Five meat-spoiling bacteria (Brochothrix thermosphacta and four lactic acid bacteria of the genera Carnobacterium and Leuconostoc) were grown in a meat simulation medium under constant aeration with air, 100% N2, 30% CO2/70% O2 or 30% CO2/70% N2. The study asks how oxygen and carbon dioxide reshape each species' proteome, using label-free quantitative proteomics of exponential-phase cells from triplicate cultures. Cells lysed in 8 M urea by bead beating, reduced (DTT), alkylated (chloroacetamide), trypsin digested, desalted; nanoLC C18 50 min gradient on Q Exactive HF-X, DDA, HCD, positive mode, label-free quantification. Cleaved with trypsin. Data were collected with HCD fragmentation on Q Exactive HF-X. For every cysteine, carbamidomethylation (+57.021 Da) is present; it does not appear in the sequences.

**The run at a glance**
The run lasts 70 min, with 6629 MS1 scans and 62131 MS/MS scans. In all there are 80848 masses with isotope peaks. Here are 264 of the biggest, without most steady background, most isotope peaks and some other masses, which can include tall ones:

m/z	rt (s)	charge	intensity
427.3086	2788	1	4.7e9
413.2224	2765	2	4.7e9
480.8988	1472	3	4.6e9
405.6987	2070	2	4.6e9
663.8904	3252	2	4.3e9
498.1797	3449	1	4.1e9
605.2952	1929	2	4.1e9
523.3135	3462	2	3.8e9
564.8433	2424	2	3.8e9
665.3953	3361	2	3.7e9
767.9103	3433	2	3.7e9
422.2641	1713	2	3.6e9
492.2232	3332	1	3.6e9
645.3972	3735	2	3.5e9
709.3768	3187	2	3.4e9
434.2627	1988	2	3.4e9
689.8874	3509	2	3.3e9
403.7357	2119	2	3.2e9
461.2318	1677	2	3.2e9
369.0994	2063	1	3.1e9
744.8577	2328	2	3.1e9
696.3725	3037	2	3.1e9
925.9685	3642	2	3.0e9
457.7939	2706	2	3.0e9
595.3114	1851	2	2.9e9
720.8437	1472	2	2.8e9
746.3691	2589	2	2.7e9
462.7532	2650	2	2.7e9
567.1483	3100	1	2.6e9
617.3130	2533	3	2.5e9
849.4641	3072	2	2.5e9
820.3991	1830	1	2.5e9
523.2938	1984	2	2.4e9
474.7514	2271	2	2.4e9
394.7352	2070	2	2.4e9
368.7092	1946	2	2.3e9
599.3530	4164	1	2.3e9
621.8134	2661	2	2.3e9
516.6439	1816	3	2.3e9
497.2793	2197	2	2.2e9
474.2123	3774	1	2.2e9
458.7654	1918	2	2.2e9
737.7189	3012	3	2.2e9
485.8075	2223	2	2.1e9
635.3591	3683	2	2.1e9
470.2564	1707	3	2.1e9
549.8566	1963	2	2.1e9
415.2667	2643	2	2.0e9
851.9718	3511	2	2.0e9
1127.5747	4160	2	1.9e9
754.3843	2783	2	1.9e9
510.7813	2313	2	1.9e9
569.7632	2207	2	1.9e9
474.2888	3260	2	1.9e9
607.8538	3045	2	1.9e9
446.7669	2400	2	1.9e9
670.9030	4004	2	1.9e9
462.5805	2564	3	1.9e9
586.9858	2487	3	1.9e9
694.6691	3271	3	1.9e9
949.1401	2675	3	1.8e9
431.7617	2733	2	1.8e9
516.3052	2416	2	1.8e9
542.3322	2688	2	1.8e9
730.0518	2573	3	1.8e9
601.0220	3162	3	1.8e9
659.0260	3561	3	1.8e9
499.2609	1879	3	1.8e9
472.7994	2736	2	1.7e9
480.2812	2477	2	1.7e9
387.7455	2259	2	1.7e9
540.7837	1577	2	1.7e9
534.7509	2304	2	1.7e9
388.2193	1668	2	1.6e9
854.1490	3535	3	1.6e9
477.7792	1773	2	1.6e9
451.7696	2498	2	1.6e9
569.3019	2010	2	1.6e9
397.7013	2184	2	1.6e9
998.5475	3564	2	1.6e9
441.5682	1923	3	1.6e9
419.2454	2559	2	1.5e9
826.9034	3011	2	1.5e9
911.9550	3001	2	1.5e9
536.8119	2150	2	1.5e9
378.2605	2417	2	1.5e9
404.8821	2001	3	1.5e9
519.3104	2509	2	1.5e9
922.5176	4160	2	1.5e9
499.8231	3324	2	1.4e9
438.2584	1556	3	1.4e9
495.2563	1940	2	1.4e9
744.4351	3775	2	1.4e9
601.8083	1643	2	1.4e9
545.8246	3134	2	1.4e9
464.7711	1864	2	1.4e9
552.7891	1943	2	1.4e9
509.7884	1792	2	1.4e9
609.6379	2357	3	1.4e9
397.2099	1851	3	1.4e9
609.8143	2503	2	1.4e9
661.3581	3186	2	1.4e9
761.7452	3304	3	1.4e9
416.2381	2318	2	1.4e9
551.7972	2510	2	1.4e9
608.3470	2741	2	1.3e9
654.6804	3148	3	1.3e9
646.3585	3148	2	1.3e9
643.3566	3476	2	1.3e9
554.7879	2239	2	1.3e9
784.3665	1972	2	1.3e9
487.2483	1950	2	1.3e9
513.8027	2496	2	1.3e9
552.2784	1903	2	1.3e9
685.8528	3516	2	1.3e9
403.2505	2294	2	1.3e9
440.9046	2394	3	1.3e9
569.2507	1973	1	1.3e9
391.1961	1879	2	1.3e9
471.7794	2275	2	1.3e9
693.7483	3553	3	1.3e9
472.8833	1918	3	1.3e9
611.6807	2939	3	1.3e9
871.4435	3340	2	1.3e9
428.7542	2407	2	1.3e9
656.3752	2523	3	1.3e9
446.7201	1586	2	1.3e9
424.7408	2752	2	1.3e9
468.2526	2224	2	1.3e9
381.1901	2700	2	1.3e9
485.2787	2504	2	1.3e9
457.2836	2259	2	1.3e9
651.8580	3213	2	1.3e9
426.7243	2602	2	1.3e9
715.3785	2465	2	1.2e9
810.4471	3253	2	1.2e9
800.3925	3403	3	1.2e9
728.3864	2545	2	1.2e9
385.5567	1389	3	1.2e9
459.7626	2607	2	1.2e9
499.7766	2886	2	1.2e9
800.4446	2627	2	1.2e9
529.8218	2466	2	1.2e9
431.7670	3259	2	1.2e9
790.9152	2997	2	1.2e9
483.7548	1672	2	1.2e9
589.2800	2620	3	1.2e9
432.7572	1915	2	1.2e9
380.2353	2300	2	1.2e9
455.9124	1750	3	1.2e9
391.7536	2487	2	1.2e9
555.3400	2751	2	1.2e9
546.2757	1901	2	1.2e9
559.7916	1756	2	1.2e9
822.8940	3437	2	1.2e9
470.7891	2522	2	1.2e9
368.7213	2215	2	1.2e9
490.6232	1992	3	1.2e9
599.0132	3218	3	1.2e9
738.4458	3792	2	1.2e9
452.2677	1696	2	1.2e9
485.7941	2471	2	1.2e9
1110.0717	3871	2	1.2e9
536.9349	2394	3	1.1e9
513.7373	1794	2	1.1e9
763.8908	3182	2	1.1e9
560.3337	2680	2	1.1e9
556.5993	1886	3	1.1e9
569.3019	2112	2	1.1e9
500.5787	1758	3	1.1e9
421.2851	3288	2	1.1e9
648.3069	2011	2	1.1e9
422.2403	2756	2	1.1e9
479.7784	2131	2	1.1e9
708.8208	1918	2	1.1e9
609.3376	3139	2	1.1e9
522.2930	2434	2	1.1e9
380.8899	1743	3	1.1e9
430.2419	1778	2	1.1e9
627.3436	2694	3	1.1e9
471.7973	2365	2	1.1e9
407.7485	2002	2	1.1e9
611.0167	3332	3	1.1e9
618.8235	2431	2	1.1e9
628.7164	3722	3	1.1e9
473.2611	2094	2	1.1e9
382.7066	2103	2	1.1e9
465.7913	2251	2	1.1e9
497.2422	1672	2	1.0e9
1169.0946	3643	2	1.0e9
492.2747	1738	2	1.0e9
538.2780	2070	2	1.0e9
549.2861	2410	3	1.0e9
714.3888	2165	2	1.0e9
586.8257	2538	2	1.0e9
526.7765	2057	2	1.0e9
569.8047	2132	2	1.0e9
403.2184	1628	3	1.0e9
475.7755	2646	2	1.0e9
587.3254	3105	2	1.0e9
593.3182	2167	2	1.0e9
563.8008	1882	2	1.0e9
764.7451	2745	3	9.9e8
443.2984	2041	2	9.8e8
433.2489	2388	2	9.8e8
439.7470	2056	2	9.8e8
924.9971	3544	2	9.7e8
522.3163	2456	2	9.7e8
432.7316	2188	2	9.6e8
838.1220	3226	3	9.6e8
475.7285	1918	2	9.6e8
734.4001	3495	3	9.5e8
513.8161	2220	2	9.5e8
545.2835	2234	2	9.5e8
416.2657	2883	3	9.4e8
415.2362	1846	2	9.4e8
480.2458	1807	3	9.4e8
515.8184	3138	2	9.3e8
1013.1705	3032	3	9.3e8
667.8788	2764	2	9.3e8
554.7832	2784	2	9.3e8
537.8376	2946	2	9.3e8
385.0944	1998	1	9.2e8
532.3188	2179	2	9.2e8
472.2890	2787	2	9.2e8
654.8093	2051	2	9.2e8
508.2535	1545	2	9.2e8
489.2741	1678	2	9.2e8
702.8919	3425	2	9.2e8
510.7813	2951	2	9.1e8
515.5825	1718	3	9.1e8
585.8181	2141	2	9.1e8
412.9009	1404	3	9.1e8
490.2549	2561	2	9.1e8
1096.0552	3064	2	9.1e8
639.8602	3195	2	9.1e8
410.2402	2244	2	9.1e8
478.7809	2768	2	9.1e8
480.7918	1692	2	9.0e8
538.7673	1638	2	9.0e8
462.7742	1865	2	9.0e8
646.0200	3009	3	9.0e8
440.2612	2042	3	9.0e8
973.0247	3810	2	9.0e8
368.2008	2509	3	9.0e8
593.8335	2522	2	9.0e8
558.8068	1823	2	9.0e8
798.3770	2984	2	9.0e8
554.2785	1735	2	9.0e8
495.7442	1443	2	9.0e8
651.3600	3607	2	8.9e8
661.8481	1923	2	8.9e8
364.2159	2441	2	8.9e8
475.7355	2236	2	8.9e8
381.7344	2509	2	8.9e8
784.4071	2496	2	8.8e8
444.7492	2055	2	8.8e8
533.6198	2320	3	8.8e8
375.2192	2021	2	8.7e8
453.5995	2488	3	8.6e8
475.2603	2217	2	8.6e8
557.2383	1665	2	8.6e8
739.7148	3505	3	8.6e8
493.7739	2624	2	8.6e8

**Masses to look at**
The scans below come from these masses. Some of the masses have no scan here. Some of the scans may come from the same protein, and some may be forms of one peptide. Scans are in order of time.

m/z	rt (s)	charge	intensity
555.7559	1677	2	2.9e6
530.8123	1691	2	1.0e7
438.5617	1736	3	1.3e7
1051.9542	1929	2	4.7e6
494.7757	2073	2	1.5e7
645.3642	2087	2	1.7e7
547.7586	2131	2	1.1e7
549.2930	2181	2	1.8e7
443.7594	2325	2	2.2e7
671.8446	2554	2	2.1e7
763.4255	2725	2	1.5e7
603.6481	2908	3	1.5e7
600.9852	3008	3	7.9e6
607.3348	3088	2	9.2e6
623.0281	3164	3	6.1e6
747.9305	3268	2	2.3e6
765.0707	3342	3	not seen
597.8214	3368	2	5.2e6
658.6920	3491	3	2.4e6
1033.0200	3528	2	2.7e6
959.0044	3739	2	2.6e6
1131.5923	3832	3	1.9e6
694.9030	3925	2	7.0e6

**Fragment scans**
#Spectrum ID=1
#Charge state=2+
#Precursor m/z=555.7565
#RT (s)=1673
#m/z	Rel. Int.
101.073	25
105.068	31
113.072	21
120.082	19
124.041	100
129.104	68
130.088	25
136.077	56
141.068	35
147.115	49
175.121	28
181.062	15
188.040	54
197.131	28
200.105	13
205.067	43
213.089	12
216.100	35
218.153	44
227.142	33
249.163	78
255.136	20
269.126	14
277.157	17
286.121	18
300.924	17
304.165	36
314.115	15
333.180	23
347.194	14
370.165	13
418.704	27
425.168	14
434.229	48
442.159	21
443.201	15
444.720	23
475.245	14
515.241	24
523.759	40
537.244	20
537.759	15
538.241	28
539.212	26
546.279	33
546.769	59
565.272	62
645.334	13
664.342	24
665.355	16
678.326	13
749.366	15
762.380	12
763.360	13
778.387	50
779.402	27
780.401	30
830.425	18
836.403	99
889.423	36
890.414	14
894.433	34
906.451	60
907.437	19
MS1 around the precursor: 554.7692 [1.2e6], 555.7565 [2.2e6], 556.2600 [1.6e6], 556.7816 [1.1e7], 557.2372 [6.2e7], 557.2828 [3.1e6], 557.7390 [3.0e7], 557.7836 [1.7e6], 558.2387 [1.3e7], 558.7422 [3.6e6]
Hits: {"GM(+15.99)QNVMSEAK": 0.99}
Source protein: Ribosome biogenesis GTPase A (ylqF, A0AAW9JY83)
Matched peaks: 147.115: y1; 218.153: y2; 347.194: y3; 434.229: y4; 565.272: y5; 664.342: y6; 778.387: y7; 906.451: y8; 205.067: b2; 129.104: y1-H2O; 130.088: y1-NH3; 889.423: y8-NH3; 444.720: y8-H2O++; 141.068: b2-CH4SO; 269.126: b3-CH4SO; 523.759: p-CH4SO++; 101.073: Q immonium

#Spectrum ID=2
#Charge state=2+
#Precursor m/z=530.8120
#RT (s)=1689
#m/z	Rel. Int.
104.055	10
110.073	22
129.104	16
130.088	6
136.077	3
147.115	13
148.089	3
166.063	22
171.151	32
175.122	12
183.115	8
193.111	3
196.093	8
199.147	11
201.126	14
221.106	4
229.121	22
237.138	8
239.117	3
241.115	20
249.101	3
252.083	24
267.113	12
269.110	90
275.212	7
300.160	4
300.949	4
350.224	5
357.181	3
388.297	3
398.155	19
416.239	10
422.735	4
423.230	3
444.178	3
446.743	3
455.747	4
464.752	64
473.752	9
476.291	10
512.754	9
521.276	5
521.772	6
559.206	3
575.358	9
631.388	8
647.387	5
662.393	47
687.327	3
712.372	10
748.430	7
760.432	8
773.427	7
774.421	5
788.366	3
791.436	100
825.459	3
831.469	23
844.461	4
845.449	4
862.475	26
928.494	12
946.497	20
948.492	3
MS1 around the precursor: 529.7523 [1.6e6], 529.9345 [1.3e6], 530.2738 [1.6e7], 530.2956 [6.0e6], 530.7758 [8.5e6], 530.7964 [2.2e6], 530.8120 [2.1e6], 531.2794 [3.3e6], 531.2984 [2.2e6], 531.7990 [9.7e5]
Hits: {"VVNTTNTIAK": 0.90}
Source protein: HD domain-containing protein (RAK27_16975, A0AAW9K828)
Matched peaks: 147.115: y1; 748.430: y7; 862.475: y8; 199.147: b2; 130.088: y1-NH3; 201.126: y2-NH3; 844.461: y8-H2O; 845.449: y8-NH3; 422.735: y8-H2O++; 423.230: y8-NH3++; 712.372: b7-H2O; 825.459: b8-H2O; 171.151: a2

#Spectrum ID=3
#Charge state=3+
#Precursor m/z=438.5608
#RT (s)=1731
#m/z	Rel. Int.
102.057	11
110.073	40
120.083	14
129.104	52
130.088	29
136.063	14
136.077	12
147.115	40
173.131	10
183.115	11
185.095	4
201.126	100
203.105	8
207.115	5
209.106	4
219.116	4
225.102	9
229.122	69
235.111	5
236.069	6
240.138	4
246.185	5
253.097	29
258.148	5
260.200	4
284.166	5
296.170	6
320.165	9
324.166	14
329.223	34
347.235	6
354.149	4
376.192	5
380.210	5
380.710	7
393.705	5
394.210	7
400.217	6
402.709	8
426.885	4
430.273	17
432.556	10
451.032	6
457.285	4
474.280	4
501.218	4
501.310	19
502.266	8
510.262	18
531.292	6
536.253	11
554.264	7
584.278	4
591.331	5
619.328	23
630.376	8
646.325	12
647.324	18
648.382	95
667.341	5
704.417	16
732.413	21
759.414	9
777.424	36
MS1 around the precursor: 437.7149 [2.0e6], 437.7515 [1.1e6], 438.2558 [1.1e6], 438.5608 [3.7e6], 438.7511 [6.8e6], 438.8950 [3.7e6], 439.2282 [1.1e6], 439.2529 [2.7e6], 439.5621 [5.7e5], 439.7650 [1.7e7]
Hits: {"DHTTVIHAYEK": 0.99}
Source protein: Chromosomal replication initiator protein DnaA (dnaA, A0AAW9K941)
Matched peaks: 147.115: y1; 510.262: y4; 647.324: y5; 324.166: y5++; 380.710: y6++; 531.292: y9++; 400.217: y10+++; 253.097: b2; 354.149: b3; 554.264: b5; 402.709: b7++; 584.278: b10++; 129.104: y1-H2O; 130.088: y1-NH3; 258.148: y2-H2O; 536.253: b5-H2O; 393.705: b7-H2O++; 225.102: a2; 432.556: p-H2O+++; 501.218: HAYE internal; 102.057: E immonium; 110.073: H immonium; 136.077: Y immonium

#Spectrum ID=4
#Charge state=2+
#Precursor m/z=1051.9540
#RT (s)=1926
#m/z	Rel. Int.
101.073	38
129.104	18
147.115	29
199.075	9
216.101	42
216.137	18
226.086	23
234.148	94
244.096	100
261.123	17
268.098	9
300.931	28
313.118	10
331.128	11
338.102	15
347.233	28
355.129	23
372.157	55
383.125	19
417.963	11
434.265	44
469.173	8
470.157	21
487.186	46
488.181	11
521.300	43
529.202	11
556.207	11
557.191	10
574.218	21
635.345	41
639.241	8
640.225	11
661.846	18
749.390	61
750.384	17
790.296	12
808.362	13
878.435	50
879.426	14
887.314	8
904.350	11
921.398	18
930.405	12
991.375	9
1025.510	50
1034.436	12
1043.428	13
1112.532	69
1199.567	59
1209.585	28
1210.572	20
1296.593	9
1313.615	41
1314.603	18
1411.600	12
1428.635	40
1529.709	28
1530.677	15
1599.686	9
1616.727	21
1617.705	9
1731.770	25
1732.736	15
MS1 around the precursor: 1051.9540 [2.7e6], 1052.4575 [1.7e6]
Hits: {"NEQDSTDNSSFENNSSISK": 0.99}
Source protein: Chromosomal replication initiator protein DnaA (dnaA, A0AAW9K941)
Matched peaks: 147.115: y1; 234.148: y2; 347.233: y3; 434.265: y4; 521.300: y5; 635.345: y6; 749.390: y7; 878.435: y8; 1025.510: y9; 1112.532: y10; 1199.567: y11; 1313.615: y12; 1428.635: y13; 1616.727: y15; 930.405: y17++; 244.096: b2; 372.157: b3; 487.186: b4; 574.218: b5; 790.296: b7; 991.375: b9; 129.104: y1-H2O; 216.137: y2-H2O; 1296.593: y12-NH3; 1599.686: y15-NH3; 921.398: y17-H2O++; 226.086: b2-H2O; 355.129: b3-NH3; 469.173: b4-H2O; 470.157: b4-NH3; 556.207: b5-H2O; 557.191: b5-NH3; 887.314: b8-NH3; 216.101: a2; 313.118: QDS-H2O internal; 331.128: QDS internal; 101.073: Q immonium

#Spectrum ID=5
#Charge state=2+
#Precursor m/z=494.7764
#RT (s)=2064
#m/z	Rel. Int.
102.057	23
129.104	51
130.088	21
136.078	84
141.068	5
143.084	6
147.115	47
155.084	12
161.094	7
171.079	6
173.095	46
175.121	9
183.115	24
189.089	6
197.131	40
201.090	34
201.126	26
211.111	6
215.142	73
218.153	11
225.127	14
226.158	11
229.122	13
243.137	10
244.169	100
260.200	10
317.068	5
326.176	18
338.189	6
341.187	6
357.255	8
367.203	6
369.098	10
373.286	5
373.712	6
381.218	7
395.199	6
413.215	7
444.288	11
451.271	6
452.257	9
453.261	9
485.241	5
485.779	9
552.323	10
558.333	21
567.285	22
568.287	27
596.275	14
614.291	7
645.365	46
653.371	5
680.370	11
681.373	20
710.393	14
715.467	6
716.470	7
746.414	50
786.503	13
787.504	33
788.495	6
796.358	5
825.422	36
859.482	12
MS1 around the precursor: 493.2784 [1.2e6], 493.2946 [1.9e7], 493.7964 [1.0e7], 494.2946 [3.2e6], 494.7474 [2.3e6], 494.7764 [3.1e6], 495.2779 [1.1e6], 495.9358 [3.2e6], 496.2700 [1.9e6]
Hits: {"ELTSNSLPK": 0.99}
Source protein: Chromosomal replication initiator protein DnaA (dnaA, A0AAW9K941)
Matched peaks: 147.115: y1; 244.169: y2; 357.255: y3; 444.288: y4; 558.333: y5; 645.365: y6; 746.414: y7; 373.712: y7++; 243.137: b2; 129.104: y1-H2O; 130.088: y1-NH3; 226.158: y2-H2O; 225.127: b2-H2O; 326.176: b3-H2O; 614.291: b6-H2O; 102.057: a1; 215.142: a2

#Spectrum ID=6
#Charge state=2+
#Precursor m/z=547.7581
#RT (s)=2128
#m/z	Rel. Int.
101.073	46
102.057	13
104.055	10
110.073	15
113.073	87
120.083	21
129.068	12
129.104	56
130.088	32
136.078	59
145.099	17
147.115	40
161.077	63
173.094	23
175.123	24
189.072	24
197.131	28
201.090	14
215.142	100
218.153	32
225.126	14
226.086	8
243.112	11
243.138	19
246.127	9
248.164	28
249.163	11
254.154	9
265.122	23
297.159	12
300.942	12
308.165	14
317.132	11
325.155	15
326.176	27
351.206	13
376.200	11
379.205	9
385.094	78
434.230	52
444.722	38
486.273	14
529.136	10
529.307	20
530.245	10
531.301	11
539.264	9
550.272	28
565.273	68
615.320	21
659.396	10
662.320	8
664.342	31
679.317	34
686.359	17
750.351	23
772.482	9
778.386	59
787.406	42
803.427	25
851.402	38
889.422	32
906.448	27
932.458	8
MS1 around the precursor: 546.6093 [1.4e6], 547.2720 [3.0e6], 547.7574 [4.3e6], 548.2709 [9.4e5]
Against scan 1, the neutral mass is about 16.00 Da lighter. Recurring here: that scan's y1, y2, y4, y5, y6, y7 and y8. Shifted by that mass: scan 1's b2 to 189.072.
Hits: {"GMQNVMSEAK": 0.99}
Source protein: Ribosome biogenesis GTPase A (ylqF, A0AAW9JY83)
Matched peaks: 147.115: y1; 218.153: y2; 434.230: y4; 565.273: y5; 664.342: y6; 778.386: y7; 906.448: y8; 189.072: b2; 317.132: b3; 530.245: b5; 129.104: y1-H2O; 130.088: y1-NH3; 889.422: y8-NH3; 444.722: y8-H2O++; 161.077: a2; 101.073: Q immonium; 102.057: E immonium; 104.055: M immonium

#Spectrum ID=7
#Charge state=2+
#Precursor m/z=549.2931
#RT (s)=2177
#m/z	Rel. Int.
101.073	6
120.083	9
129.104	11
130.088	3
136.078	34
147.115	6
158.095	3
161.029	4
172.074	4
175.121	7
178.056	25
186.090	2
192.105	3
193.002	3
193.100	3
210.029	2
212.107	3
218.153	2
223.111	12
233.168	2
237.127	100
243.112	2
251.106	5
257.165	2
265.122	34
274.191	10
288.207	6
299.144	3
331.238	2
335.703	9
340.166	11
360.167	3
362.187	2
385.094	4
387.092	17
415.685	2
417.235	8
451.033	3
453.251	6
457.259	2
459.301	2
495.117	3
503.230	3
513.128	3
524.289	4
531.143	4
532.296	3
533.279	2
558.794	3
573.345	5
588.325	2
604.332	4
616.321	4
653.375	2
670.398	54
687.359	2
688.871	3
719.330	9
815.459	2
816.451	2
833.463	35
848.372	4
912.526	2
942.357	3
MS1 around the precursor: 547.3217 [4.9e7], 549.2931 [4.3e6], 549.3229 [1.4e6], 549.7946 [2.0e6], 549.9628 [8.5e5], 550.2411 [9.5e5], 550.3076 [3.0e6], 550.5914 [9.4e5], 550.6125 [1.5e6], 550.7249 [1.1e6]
Hits: {"TYYPNQLAK": 0.99}
Source protein: Ribosome biogenesis GTPase A (ylqF, A0AAW9JY83)
Matched peaks: 147.115: y1; 218.153: y2; 331.238: y3; 459.301: y4; 573.345: y5; 670.398: y6; 335.703: y6++; 833.463: y7; 417.235: y7++; 265.122: b2; 129.104: y1-H2O; 130.088: y1-NH3; 653.375: y6-NH3; 237.127: a2; 212.107: PN internal; 243.112: NQ internal; 340.166: PNQ internal; 453.251: PNQL internal; 503.230: YPNQ internal; 524.289: PNQLA internal; 101.073: Q immonium; 136.078: Y immonium

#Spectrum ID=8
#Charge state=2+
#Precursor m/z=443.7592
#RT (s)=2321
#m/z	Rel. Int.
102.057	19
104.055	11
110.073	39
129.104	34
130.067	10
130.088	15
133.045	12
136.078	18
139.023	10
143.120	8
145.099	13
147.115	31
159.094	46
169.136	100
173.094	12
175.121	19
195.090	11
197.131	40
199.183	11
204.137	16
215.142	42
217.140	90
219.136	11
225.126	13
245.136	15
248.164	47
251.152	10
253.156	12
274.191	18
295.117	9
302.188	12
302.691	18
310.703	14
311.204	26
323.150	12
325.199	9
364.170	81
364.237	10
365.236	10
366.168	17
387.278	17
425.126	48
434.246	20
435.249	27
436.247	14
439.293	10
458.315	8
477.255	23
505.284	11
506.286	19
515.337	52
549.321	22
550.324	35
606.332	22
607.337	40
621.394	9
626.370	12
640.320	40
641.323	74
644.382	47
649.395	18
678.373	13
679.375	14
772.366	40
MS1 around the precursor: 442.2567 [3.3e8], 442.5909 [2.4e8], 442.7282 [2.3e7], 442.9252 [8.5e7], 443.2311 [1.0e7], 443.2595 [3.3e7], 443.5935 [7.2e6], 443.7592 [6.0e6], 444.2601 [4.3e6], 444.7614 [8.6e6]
Hits: {"ELEGALVR": 0.99}
Source protein: Chromosomal replication initiator protein DnaA (dnaA, A0AAW9K941)
Matched peaks: 175.121: y1; 274.191: y2; 387.278: y3; 458.315: y4; 515.337: y5; 644.382: y6; 626.370: y6-H2O; 225.126: b2-H2O; 102.057: a1; 215.142: a2; 435.249: p-NH3++
Probably mixed in: LLHGQVATAWTK (3+, m/z 442.26): 147.115: y1; 248.164: y2; 364.237: b3; 434.246: y3; 505.284: y4; 549.321: b5; 606.332: y5

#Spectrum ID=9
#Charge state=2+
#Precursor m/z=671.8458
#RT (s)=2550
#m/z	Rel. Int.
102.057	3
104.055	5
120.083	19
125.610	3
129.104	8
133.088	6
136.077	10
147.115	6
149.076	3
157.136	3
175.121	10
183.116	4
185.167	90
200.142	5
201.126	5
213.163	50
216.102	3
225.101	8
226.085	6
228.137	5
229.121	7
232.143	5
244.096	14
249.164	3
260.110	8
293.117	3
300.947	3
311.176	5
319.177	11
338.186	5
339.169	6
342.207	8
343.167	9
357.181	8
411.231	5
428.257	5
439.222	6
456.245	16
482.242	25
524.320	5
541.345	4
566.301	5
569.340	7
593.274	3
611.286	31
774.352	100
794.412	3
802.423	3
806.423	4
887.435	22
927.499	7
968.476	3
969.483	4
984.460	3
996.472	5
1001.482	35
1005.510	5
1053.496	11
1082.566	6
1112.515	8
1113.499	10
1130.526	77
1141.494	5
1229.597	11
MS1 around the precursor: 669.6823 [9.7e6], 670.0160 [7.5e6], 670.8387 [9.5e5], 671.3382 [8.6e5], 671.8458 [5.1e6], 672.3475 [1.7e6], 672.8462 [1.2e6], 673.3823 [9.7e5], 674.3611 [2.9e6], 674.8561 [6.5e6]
Hits: {"IVENIYEYSGR": 0.99}
Source protein: Chromosomal replication initiator protein DnaA (dnaA, A0AAW9K941)
Matched peaks: 175.121: y1; 232.143: y2; 319.177: y3; 482.242: y4; 611.286: y5; 774.352: y6; 887.435: y7; 1001.482: y8; 1130.526: y9; 1229.597: y10; 213.163: b2; 342.207: b3; 569.340: b5; 593.274: y5-H2O; 984.460: y8-NH3; 1112.515: y9-H2O; 1113.499: y9-NH3; 439.222: b4-NH3; 185.167: a2; 541.345: a5; 200.142: NI-CO internal; 201.126: VE-CO internal; 216.102: EN-CO internal; 226.085: EN-H2O internal; 228.137: NI internal; 229.121: VE internal; 244.096: EN internal; 293.117: YE internal; 339.169: ENI-H2O internal; 343.167: VEN internal; 357.181: ENI internal; 102.057: E immonium; 136.077: Y immonium
Probably mixed in: AAFGSDEVYVER (2+, m/z 671.83): 566.301: y4; 794.412: y6; 996.472: y8; 1053.496: y9

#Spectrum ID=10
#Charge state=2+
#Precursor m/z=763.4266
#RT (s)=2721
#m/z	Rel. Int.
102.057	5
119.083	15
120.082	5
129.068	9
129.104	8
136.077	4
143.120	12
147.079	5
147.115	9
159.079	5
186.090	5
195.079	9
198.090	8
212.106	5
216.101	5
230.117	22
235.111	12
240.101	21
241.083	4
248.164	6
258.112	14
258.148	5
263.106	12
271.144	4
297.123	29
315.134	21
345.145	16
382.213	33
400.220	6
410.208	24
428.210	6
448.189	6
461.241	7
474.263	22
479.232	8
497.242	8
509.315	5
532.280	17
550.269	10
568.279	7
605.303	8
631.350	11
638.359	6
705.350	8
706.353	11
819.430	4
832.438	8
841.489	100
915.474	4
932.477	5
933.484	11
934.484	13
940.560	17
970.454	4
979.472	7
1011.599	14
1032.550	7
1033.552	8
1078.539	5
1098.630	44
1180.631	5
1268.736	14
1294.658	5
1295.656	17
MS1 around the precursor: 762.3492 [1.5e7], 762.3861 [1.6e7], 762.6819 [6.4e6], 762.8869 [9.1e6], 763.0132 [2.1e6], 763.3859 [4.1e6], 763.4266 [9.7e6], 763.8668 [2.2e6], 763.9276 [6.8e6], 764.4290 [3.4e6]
Hits: {"EQGISAVPIVAQEGK": 0.99}
Source protein: Ribosome biogenesis GTPase A (ylqF, A0AAW9JY83)
Matched peaks: 147.115: y1; 461.241: y4; 532.280: y5; 631.350: y6; 841.489: y8; 940.560: y9; 1011.599: y10; 1098.630: y11; 1268.736: y13; 258.112: b2; 315.134: b3; 129.104: y1-H2O; 240.101: b2-H2O; 241.083: b2-NH3; 297.123: b3-H2O; 410.208: b4-H2O; 497.242: b5-H2O; 568.279: b6-H2O; 102.057: a1; 230.117: a2; 159.079: SA internal; 186.090: QG internal; 258.148: GIS internal; 509.315: PIVAQ internal; 638.359: PIVAQE internal
Probably mixed in: DFGQVM(+15.99)GAVMPETK (2+, m/z 763.36): 248.164: y2; 263.106: b2; 448.189: b4; 474.263: y4; 605.303: y5; 832.438: y8; 979.472: y9; 1078.539: y10

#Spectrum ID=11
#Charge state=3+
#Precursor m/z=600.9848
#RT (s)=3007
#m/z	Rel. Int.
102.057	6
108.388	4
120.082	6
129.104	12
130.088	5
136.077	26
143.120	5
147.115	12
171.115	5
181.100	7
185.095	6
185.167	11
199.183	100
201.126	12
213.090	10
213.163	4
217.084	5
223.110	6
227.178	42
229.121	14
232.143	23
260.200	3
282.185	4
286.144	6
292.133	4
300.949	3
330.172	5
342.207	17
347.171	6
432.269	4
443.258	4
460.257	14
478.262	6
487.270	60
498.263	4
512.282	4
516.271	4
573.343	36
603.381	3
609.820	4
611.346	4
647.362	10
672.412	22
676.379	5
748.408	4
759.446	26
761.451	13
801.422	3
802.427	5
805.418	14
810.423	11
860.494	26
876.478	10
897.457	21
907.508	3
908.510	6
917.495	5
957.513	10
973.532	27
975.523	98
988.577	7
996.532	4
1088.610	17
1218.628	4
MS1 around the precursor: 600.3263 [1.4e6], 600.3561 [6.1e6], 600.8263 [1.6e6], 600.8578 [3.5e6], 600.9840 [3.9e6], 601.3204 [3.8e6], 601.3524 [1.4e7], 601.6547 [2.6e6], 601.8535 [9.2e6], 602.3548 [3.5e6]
Hits: {"FKESLAEVSYNTWVK": 0.90}
Source protein: Chromosomal replication initiator protein DnaA (dnaA, A0AAW9K941)
Matched peaks: 147.115: y1; 432.269: y3; 647.362: y5; 810.423: y6; 897.457: y7; 996.532: y8; 676.379: b6; 805.418: b7; 129.104: y1-H2O; 130.088: y1-NH3; 330.172: b6-NH3++; 973.532: b9-H2O; 487.270: b9-H2O++; 102.057: E immonium; 120.082: F immonium; 136.077: Y immonium

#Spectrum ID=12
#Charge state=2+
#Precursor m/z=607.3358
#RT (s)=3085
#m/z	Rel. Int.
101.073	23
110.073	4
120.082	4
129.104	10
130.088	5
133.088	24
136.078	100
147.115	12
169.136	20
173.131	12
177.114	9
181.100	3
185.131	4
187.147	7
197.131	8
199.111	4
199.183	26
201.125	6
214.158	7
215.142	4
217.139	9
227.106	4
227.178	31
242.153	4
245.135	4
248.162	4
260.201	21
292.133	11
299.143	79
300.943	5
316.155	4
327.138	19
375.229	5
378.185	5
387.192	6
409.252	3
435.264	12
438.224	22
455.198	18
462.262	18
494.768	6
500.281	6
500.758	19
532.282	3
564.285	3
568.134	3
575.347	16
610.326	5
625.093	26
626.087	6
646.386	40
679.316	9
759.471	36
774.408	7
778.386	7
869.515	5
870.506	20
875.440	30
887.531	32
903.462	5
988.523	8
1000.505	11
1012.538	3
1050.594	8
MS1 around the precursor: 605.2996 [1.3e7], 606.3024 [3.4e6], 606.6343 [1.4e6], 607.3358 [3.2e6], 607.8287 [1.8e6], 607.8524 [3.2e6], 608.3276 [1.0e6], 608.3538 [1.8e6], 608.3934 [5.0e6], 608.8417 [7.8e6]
Hits: {"YYQIALSDLK": 0.99}
Source protein: Chromosomal replication initiator protein DnaA (dnaA, A0AAW9K941)
Matched peaks: 147.115: y1; 260.201: y2; 375.229: y3; 462.262: y4; 575.347: y5; 646.386: y6; 759.471: y7; 887.531: y8; 1050.594: y9; 327.138: b2; 455.198: b3; 129.104: y1-H2O; 130.088: y1-NH3; 869.515: y8-H2O; 870.506: y8-NH3; 435.264: y8-H2O++; 299.143: a2; 173.131: LS-CO internal; 185.131: IA internal; 201.125: LS internal; 214.158: QI-CO internal; 242.153: QI internal; 292.133: YQ internal; 316.155: LSD internal; 387.192: ALSD internal; 101.073: Q immonium; 136.078: Y immonium

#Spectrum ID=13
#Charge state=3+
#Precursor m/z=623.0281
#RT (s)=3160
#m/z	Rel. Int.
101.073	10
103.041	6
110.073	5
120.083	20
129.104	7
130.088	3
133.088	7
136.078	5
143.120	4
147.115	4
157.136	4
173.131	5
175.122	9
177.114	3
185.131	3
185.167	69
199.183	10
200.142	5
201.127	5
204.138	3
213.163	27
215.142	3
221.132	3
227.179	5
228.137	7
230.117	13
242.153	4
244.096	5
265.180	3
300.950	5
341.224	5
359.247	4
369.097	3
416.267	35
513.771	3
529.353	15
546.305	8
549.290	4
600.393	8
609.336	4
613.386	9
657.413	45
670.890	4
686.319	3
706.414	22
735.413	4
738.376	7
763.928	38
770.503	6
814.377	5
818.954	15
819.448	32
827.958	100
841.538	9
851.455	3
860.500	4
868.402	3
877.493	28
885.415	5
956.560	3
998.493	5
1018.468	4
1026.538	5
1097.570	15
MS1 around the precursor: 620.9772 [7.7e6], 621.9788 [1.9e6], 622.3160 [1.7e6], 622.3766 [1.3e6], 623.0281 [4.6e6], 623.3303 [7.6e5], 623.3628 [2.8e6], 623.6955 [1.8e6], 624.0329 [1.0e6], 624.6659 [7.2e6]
Hits: {"IVQDADRLDALGAIGIAR": 0.99}
Source protein: HD domain-containing protein (RAK27_16975, A0AAW9K828)
Matched peaks: 175.122: y1; 359.247: y3; 416.267: y4; 529.353: y5; 265.180: y5++; 600.393: y6; 657.413: y7; 770.503: y8; 841.538: y9; 956.560: y10; 613.386: y12++; 670.890: y13++; 706.414: y14++; 763.928: y15++; 827.958: y16++; 877.493: y17++; 213.163: b2; 341.224: b3; 1026.538: b9; 513.771: b9++; 1097.570: b10; 549.290: b10++; 818.954: y16-H2O++; 819.448: y16-NH3++; 185.167: a2; 157.136: AL-CO internal; 185.131: AL internal; 200.142: VQ-CO internal; 228.137: VQ internal; 242.153: ALG internal; 244.096: QD internal; 101.073: Q immonium

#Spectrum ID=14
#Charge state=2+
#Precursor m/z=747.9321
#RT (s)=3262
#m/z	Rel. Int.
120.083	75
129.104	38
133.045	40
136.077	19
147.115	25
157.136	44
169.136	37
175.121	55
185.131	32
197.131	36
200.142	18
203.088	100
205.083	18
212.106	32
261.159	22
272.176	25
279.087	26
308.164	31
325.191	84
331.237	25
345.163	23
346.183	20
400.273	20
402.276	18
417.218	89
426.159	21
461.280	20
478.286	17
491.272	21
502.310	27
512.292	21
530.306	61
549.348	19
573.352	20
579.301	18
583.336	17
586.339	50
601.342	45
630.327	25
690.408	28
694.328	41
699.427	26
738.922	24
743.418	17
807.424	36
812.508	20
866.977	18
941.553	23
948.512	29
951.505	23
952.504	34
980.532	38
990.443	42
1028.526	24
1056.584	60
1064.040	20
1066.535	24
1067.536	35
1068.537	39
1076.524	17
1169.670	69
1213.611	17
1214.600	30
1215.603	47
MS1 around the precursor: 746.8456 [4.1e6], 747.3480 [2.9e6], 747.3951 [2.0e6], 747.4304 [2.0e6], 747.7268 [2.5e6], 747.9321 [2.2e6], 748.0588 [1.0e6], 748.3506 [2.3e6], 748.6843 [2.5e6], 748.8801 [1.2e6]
Hits: {"NPILDELIGEKPR selected as M+1": 0.99}
Source protein: Ribosome biogenesis GTPase A (ylqF, A0AAW9JY83)
Matched peaks: 175.121: y1; 272.176: y2; 400.273: y3; 586.339: y5; 699.427: y6; 812.508: y7; 941.553: y8; 1056.584: y9; 1169.670: y10; 690.408: y12++; 212.106: b2; 325.191: b3; 512.292: y4-NH3; 308.164: b3-NH3; 948.512: b9-NH3; 738.922: p-NH3++

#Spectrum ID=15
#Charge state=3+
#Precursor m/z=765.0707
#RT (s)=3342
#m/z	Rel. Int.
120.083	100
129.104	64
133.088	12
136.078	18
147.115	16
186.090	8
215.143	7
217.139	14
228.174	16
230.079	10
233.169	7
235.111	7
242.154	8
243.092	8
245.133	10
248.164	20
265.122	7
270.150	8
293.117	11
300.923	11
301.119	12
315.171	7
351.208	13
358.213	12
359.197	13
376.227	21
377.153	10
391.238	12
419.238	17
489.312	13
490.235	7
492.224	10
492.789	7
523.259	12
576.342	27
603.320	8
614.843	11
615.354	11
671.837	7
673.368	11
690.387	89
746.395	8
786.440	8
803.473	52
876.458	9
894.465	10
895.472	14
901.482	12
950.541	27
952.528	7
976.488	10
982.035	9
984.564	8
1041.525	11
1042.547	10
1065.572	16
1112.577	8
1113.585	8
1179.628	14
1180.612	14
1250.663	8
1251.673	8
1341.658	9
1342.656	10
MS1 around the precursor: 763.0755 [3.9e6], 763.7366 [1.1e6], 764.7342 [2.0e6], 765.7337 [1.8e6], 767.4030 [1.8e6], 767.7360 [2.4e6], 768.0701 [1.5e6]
Hits: {"VKYVSSETFANDFINSIQTK selected as M+2": 0.99}
Source protein: Chromosomal replication initiator protein DnaA (dnaA, A0AAW9K941)
Matched peaks: 147.115: y1; 248.164: y2; 376.227: y3; 489.312: y4; 576.342: y5; 690.387: y6; 803.473: y7; 950.541: y8; 1065.572: y9; 1179.628: y10; 1250.663: y11; 228.174: b2; 391.238: b3; 894.465: b8; 1112.577: b10; 1341.658: b12; 129.104: y1-H2O; 358.213: y3-H2O; 359.197: y3-NH3; 786.440: y7-NH3; 876.458: b8-H2O; 186.090: AN internal; 230.079: ND internal; 242.154: IQ internal; 301.119: AND internal; 315.171: INS internal; 377.153: NDF internal; 490.235: NDFI internal; 120.083: F immonium; 136.078: Y immonium; 895.472: b8 isotope; 1113.585: b10 isotope; 1251.673: y11 isotope; 1342.656: b12 isotope

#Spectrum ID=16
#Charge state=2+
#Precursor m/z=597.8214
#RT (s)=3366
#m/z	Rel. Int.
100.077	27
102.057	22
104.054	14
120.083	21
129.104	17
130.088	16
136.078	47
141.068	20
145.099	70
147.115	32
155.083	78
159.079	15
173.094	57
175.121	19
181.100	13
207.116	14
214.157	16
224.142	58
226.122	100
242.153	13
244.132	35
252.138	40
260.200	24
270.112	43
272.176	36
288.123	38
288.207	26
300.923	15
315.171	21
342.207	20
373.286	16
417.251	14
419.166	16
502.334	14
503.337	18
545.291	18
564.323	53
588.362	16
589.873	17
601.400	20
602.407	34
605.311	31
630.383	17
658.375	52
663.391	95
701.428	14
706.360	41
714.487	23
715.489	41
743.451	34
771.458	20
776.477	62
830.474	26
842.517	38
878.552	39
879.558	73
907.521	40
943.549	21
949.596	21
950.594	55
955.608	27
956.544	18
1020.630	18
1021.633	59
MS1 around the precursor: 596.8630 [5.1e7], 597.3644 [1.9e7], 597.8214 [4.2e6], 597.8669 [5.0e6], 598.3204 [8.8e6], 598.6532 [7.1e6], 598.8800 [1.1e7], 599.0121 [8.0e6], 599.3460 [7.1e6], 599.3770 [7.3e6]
Hits: {"ASEMIVFEIR": 0.99}
Source protein: Ribosome biogenesis GTPase A (ylqF, A0AAW9JY83)
Matched peaks: 175.121: y1; 288.207: y2; 417.251: y3; 564.323: y4; 663.391: y5; 776.477: y6; 907.521: y7; 159.079: b2; 288.123: b3; 419.166: b4; 141.068: b2-H2O; 270.112: b3-H2O; 102.057: E immonium; 104.054: M immonium; 120.083: F immonium
Probably mixed in: ATAAYLVEIIK (2+, m/z 596.36): 147.115: y1; 173.094: b2; 244.132: b3; 260.200: y2; 315.171: b4; 373.286: y3; 502.334: y4; 601.400: y5; 714.487: y6

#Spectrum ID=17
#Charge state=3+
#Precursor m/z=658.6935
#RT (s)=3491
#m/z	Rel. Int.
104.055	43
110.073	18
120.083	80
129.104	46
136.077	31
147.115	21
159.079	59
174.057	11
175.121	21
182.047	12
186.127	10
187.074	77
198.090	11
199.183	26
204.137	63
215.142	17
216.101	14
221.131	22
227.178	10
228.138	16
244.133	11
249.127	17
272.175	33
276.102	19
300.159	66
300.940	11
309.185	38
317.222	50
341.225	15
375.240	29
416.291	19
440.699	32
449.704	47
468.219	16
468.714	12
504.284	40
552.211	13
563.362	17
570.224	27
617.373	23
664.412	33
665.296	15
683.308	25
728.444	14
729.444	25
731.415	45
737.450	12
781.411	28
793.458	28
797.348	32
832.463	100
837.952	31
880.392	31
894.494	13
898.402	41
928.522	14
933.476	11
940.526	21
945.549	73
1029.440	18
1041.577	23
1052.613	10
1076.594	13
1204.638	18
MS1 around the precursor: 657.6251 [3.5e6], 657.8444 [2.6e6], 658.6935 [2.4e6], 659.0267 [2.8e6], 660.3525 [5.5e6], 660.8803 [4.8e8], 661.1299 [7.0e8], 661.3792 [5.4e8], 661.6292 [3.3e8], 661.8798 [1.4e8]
Hits: {"DALLNDKYTFETFVIGK": 0.90}
Source protein: Chromosomal replication initiator protein DnaA (dnaA, A0AAW9K941)
Matched peaks: 147.115: y1; 204.137: y2; 317.222: y3; 416.291: y4; 563.362: y5; 664.412: y6; 793.458: y7; 940.526: y8; 1041.577: y9; 1204.638: y10; 781.411: y13++; 837.952: y14++; 894.494: y15++; 187.074: b2; 300.159: b3; 933.476: b8; 129.104: y1-H2O; 186.127: y2-H2O; 159.079: a2; 341.225: LLN internal; 120.083: F immonium; 136.077: Y immonium
Probably mixed in: HSEESINTMLTNLESLR (3+, m/z 658.67): 175.121: y1; 375.240: y3; 504.284: y4; 570.224: b5; 617.373: y5; 683.308: b6; 731.415: y6; 797.348: b7; 832.463: y7; 898.402: b8; 945.549: y8; 1029.440: b9; 1076.594: y9

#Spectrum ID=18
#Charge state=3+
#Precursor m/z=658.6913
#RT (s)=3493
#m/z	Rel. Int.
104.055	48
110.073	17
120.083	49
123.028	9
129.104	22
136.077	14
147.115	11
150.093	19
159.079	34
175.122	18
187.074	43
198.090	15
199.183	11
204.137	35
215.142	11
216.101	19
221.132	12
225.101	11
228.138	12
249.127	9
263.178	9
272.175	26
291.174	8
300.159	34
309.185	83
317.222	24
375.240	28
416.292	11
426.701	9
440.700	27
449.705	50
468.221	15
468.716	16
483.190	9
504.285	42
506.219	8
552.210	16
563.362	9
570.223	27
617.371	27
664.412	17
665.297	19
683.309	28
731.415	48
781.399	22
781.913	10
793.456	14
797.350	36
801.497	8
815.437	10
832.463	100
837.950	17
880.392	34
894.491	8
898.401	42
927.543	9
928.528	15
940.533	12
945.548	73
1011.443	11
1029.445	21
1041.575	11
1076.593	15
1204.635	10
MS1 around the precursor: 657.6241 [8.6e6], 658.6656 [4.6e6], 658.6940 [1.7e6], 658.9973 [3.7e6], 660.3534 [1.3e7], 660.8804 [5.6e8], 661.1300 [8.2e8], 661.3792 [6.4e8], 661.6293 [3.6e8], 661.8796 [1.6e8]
The same precursor as scan 17 and at about the same time. Shared peaks include that scan's y5, y6, y7, y8, y9, y10, y14++ and y15++.
Hits: {"DALLNDKYTFETFVIGK": 0.99}
Source protein: Chromosomal replication initiator protein DnaA (dnaA, A0AAW9K941)
Matched peaks: 147.115: y1; 204.137: y2; 317.222: y3; 416.292: y4; 563.362: y5; 664.412: y6; 793.456: y7; 940.533: y8; 1041.575: y9; 1204.635: y10; 837.950: y14++; 894.491: y15++; 187.074: b2; 300.159: b3; 129.104: y1-H2O; 159.079: a2; 120.083: F immonium; 136.077: Y immonium
Probably mixed in: HSEESINTMLTNLESLR (3+, m/z 658.67): 175.122: y1; 225.101: b2; 375.240: y3; 483.190: b4; 504.285: y4; 570.223: b5; 617.371: y5; 683.309: b6; 731.415: y6; 797.350: b7; 832.463: y7; 898.401: b8; 945.548: y8; 1029.445: b9; 1076.593: y9

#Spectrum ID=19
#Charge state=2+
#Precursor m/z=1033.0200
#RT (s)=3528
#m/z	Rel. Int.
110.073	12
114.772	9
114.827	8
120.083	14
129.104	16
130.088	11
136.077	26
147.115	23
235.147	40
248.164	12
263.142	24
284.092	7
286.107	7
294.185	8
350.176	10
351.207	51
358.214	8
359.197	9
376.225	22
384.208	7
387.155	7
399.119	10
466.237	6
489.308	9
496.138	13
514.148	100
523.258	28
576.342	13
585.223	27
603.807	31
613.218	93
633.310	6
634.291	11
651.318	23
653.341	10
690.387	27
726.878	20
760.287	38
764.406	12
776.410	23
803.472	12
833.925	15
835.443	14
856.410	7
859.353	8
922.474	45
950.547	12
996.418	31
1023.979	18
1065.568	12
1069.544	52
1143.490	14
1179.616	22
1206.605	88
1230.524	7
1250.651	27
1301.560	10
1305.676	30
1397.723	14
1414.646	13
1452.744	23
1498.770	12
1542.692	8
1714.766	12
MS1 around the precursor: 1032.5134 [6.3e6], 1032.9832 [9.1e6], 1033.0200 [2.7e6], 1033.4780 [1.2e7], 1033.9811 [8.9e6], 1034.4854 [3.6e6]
Hits: {"YVSSETFANDFINSIQTK selected as M+1": 0.99}
Source protein: Chromosomal replication initiator protein DnaA (dnaA, A0AAW9K941)
Matched peaks: 147.115: y1; 248.164: y2; 376.225: y3; 489.308: y4; 576.342: y5; 690.387: y6; 803.472: y7; 950.547: y8; 1065.568: y9; 1179.616: y10; 1250.651: y11; 1397.723: y12; 1498.770: y13; 263.142: b2; 350.176: b3; 129.104: y1-H2O; 130.088: y1-NH3; 358.214: y3-H2O; 359.197: y3-NH3; 235.147: a2; 120.083: F immonium; 136.077: Y immonium

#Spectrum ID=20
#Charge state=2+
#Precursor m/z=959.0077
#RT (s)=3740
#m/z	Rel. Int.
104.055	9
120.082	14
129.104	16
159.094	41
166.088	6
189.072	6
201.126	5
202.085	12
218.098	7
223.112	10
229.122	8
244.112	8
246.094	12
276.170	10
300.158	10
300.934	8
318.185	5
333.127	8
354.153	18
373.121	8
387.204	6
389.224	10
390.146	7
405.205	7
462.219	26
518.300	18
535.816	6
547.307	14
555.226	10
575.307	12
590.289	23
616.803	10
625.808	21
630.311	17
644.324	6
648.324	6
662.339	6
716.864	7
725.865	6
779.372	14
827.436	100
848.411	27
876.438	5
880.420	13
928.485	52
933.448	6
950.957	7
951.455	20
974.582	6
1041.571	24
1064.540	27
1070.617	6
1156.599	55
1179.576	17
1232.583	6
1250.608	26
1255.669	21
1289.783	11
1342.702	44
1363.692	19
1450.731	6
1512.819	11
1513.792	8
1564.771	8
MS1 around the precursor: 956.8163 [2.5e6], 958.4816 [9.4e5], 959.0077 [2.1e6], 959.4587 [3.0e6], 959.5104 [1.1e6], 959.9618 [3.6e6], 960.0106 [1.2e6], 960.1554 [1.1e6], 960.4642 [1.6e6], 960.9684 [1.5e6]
Hits: {"FAWGLSVDITPPDLETR": 0.99}
Source protein: Chromosomal replication initiator protein DnaA (dnaA, A0AAW9K941)
Matched peaks: 276.170: y2; 518.300: y4; 827.436: y7; 928.485: y8; 1041.571: y9; 1156.599: y10; 1255.669: y11; 1342.702: y12; 1512.819: y14; 462.219: b4; 575.307: b5; 662.339: b6; 876.438: b8; 387.204: y3-H2O; 644.324: b6-H2O; 547.307: a5; 201.126: LS internal; 229.122: DI internal; 244.112: WG internal; 120.082: F immonium; 159.094: W immonium
Probably mixed in: KTSETTMTAIDALSNMGF (2+, m/z 959.46): 166.088: y1; 223.112: y2; 354.153: y3; 648.324: b6; 779.372: b7; 880.420: b8; 951.455: b9; 1064.540: b10; 1179.576: b11; 1250.608: b12; 1363.692: b13; 1450.731: b14; 1564.771: b15

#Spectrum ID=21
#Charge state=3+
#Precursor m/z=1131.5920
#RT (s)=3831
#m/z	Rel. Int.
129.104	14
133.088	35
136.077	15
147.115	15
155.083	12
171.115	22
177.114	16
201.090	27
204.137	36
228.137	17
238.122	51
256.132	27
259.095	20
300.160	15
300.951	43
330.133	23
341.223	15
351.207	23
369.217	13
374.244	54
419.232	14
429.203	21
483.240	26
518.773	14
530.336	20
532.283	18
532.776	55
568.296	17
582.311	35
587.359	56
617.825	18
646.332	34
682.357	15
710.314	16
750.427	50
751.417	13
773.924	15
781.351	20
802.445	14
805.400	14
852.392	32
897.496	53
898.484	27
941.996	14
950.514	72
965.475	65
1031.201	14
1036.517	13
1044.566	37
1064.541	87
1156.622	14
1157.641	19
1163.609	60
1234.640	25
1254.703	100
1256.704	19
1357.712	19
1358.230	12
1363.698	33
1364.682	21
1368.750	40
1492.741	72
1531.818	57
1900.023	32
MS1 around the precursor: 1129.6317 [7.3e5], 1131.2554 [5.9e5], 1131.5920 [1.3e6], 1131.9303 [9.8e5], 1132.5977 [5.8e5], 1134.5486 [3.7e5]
Hits: {"GNQMAHAAALVVAEEPGTIYNPLFFYGGVGLGK selected as M+1": 0.99}
Source protein: Chromosomal replication initiator protein DnaA (dnaA, A0AAW9K941)
Matched peaks: 147.115: y1; 204.137: y2; 374.244: y4; 530.336: y6; 587.359: y7; 750.427: y8; 897.496: y9; 1044.566: y10; 1157.641: y11; 1254.703: y12; 1368.750: y13; 1531.818: y14; 1900.023: y18; 950.514: y18++; 710.314: b7; 781.351: b8; 852.392: b9; 965.475: b10; 483.240: b10++; 1064.541: b11; 532.776: b11++; 1163.609: b12; 582.311: b12++; 617.825: b13++; 1363.698: b14; 682.357: b14++; 1492.741: b15; 129.104: y1-H2O; 941.996: y18-NH3++; 155.083: PG internal; 171.115: VA internal; 201.090: AE internal; 228.137: GLG internal; 238.122: PGT-H2O internal; 256.132: PGT internal; 259.095: EE internal; 300.160: VAE internal; 330.133: AEE internal; 369.217: PGTI internal; 429.203: VAEE internal; 532.283: PGTIY internal; 646.332: PGTIYN internal; 136.077: Y immonium

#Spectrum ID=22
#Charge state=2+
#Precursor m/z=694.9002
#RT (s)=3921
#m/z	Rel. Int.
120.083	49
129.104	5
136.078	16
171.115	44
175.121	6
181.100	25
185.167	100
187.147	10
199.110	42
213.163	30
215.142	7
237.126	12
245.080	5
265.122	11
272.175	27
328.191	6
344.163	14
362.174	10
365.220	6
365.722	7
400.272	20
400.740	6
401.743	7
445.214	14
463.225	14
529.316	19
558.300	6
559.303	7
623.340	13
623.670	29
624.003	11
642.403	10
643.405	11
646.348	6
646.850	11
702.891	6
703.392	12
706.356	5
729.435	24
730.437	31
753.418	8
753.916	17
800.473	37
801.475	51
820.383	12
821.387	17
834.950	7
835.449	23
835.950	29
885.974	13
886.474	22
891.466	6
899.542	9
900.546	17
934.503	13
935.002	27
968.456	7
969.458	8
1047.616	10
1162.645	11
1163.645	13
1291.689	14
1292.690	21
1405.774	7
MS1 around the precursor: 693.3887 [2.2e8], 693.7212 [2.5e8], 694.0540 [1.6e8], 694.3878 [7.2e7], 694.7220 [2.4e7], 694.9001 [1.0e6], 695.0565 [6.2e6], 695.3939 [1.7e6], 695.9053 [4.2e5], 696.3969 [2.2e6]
Hits: none found

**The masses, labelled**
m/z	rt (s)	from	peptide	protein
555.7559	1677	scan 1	GM(+15.99)QNVMSEAK	ylqF
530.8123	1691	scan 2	VVNTTNTIAK	HD domain-containing protein (A0AAW9K828)
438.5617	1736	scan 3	DHTTVIHAYEK	dnaA
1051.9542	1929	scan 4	NEQDSTDNSSFENNSSISK	dnaA
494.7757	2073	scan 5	ELTSNSLPK	dnaA
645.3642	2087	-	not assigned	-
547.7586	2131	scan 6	GMQNVMSEAK	ylqF
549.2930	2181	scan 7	TYYPNQLAK	ylqF
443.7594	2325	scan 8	ELEGALVR	dnaA
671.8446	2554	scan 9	IVENIYEYSGR	dnaA
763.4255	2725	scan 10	EQGISAVPIVAQEGK	ylqF
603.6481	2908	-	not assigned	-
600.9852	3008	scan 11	FKESLAEVSYNTWVK	dnaA
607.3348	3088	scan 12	YYQIALSDLK	dnaA
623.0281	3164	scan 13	IVQDADRLDALGAIGIAR	HD domain-containing protein (A0AAW9K828)
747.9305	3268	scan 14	NPILDELIGEKPR selected as M+1	ylqF
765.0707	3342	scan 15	VKYVSSETFANDFINSIQTK selected as M+2	dnaA
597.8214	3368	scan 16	ASEMIVFEIR	ylqF
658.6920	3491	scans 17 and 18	DALLNDKYTFETFVIGK	dnaA
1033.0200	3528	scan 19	YVSSETFANDFINSIQTK selected as M+1	dnaA
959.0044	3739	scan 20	FAWGLSVDITPPDLETR	dnaA
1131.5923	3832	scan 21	GNQMAHAAALVVAEEPGTIYNPLFFYGGVGLGK selected as M+1	dnaA
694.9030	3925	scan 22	not assigned	-

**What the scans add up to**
- Scans 1, 6, 7, 10, 14 and 16: 5 peptides of Ribosome biogenesis GTPase A (ylqF, A0AAW9JY83). These scans cover residues 41-53, 77-101, 215-223 and 256-265 of its 289 residues.
- Scans 2 and 13: 2 peptides of HD domain-containing protein (RAK27_16975, A0AAW9K828). These scans cover residues 35-44 and 124-141 of its 222 residues.
- Scans 3, 4, 5, 8, 9, 11, 12, 15, 17, 18, 19, 20 and 21: 12 peptides of Chromosomal replication initiator protein DnaA (dnaA, A0AAW9K941). These scans cover residues 15-29, 62-72, 82-100, 107-156, 176-195, 264-280, 313-320, 365-374, 395-403 and 412-422 of its 446 residues.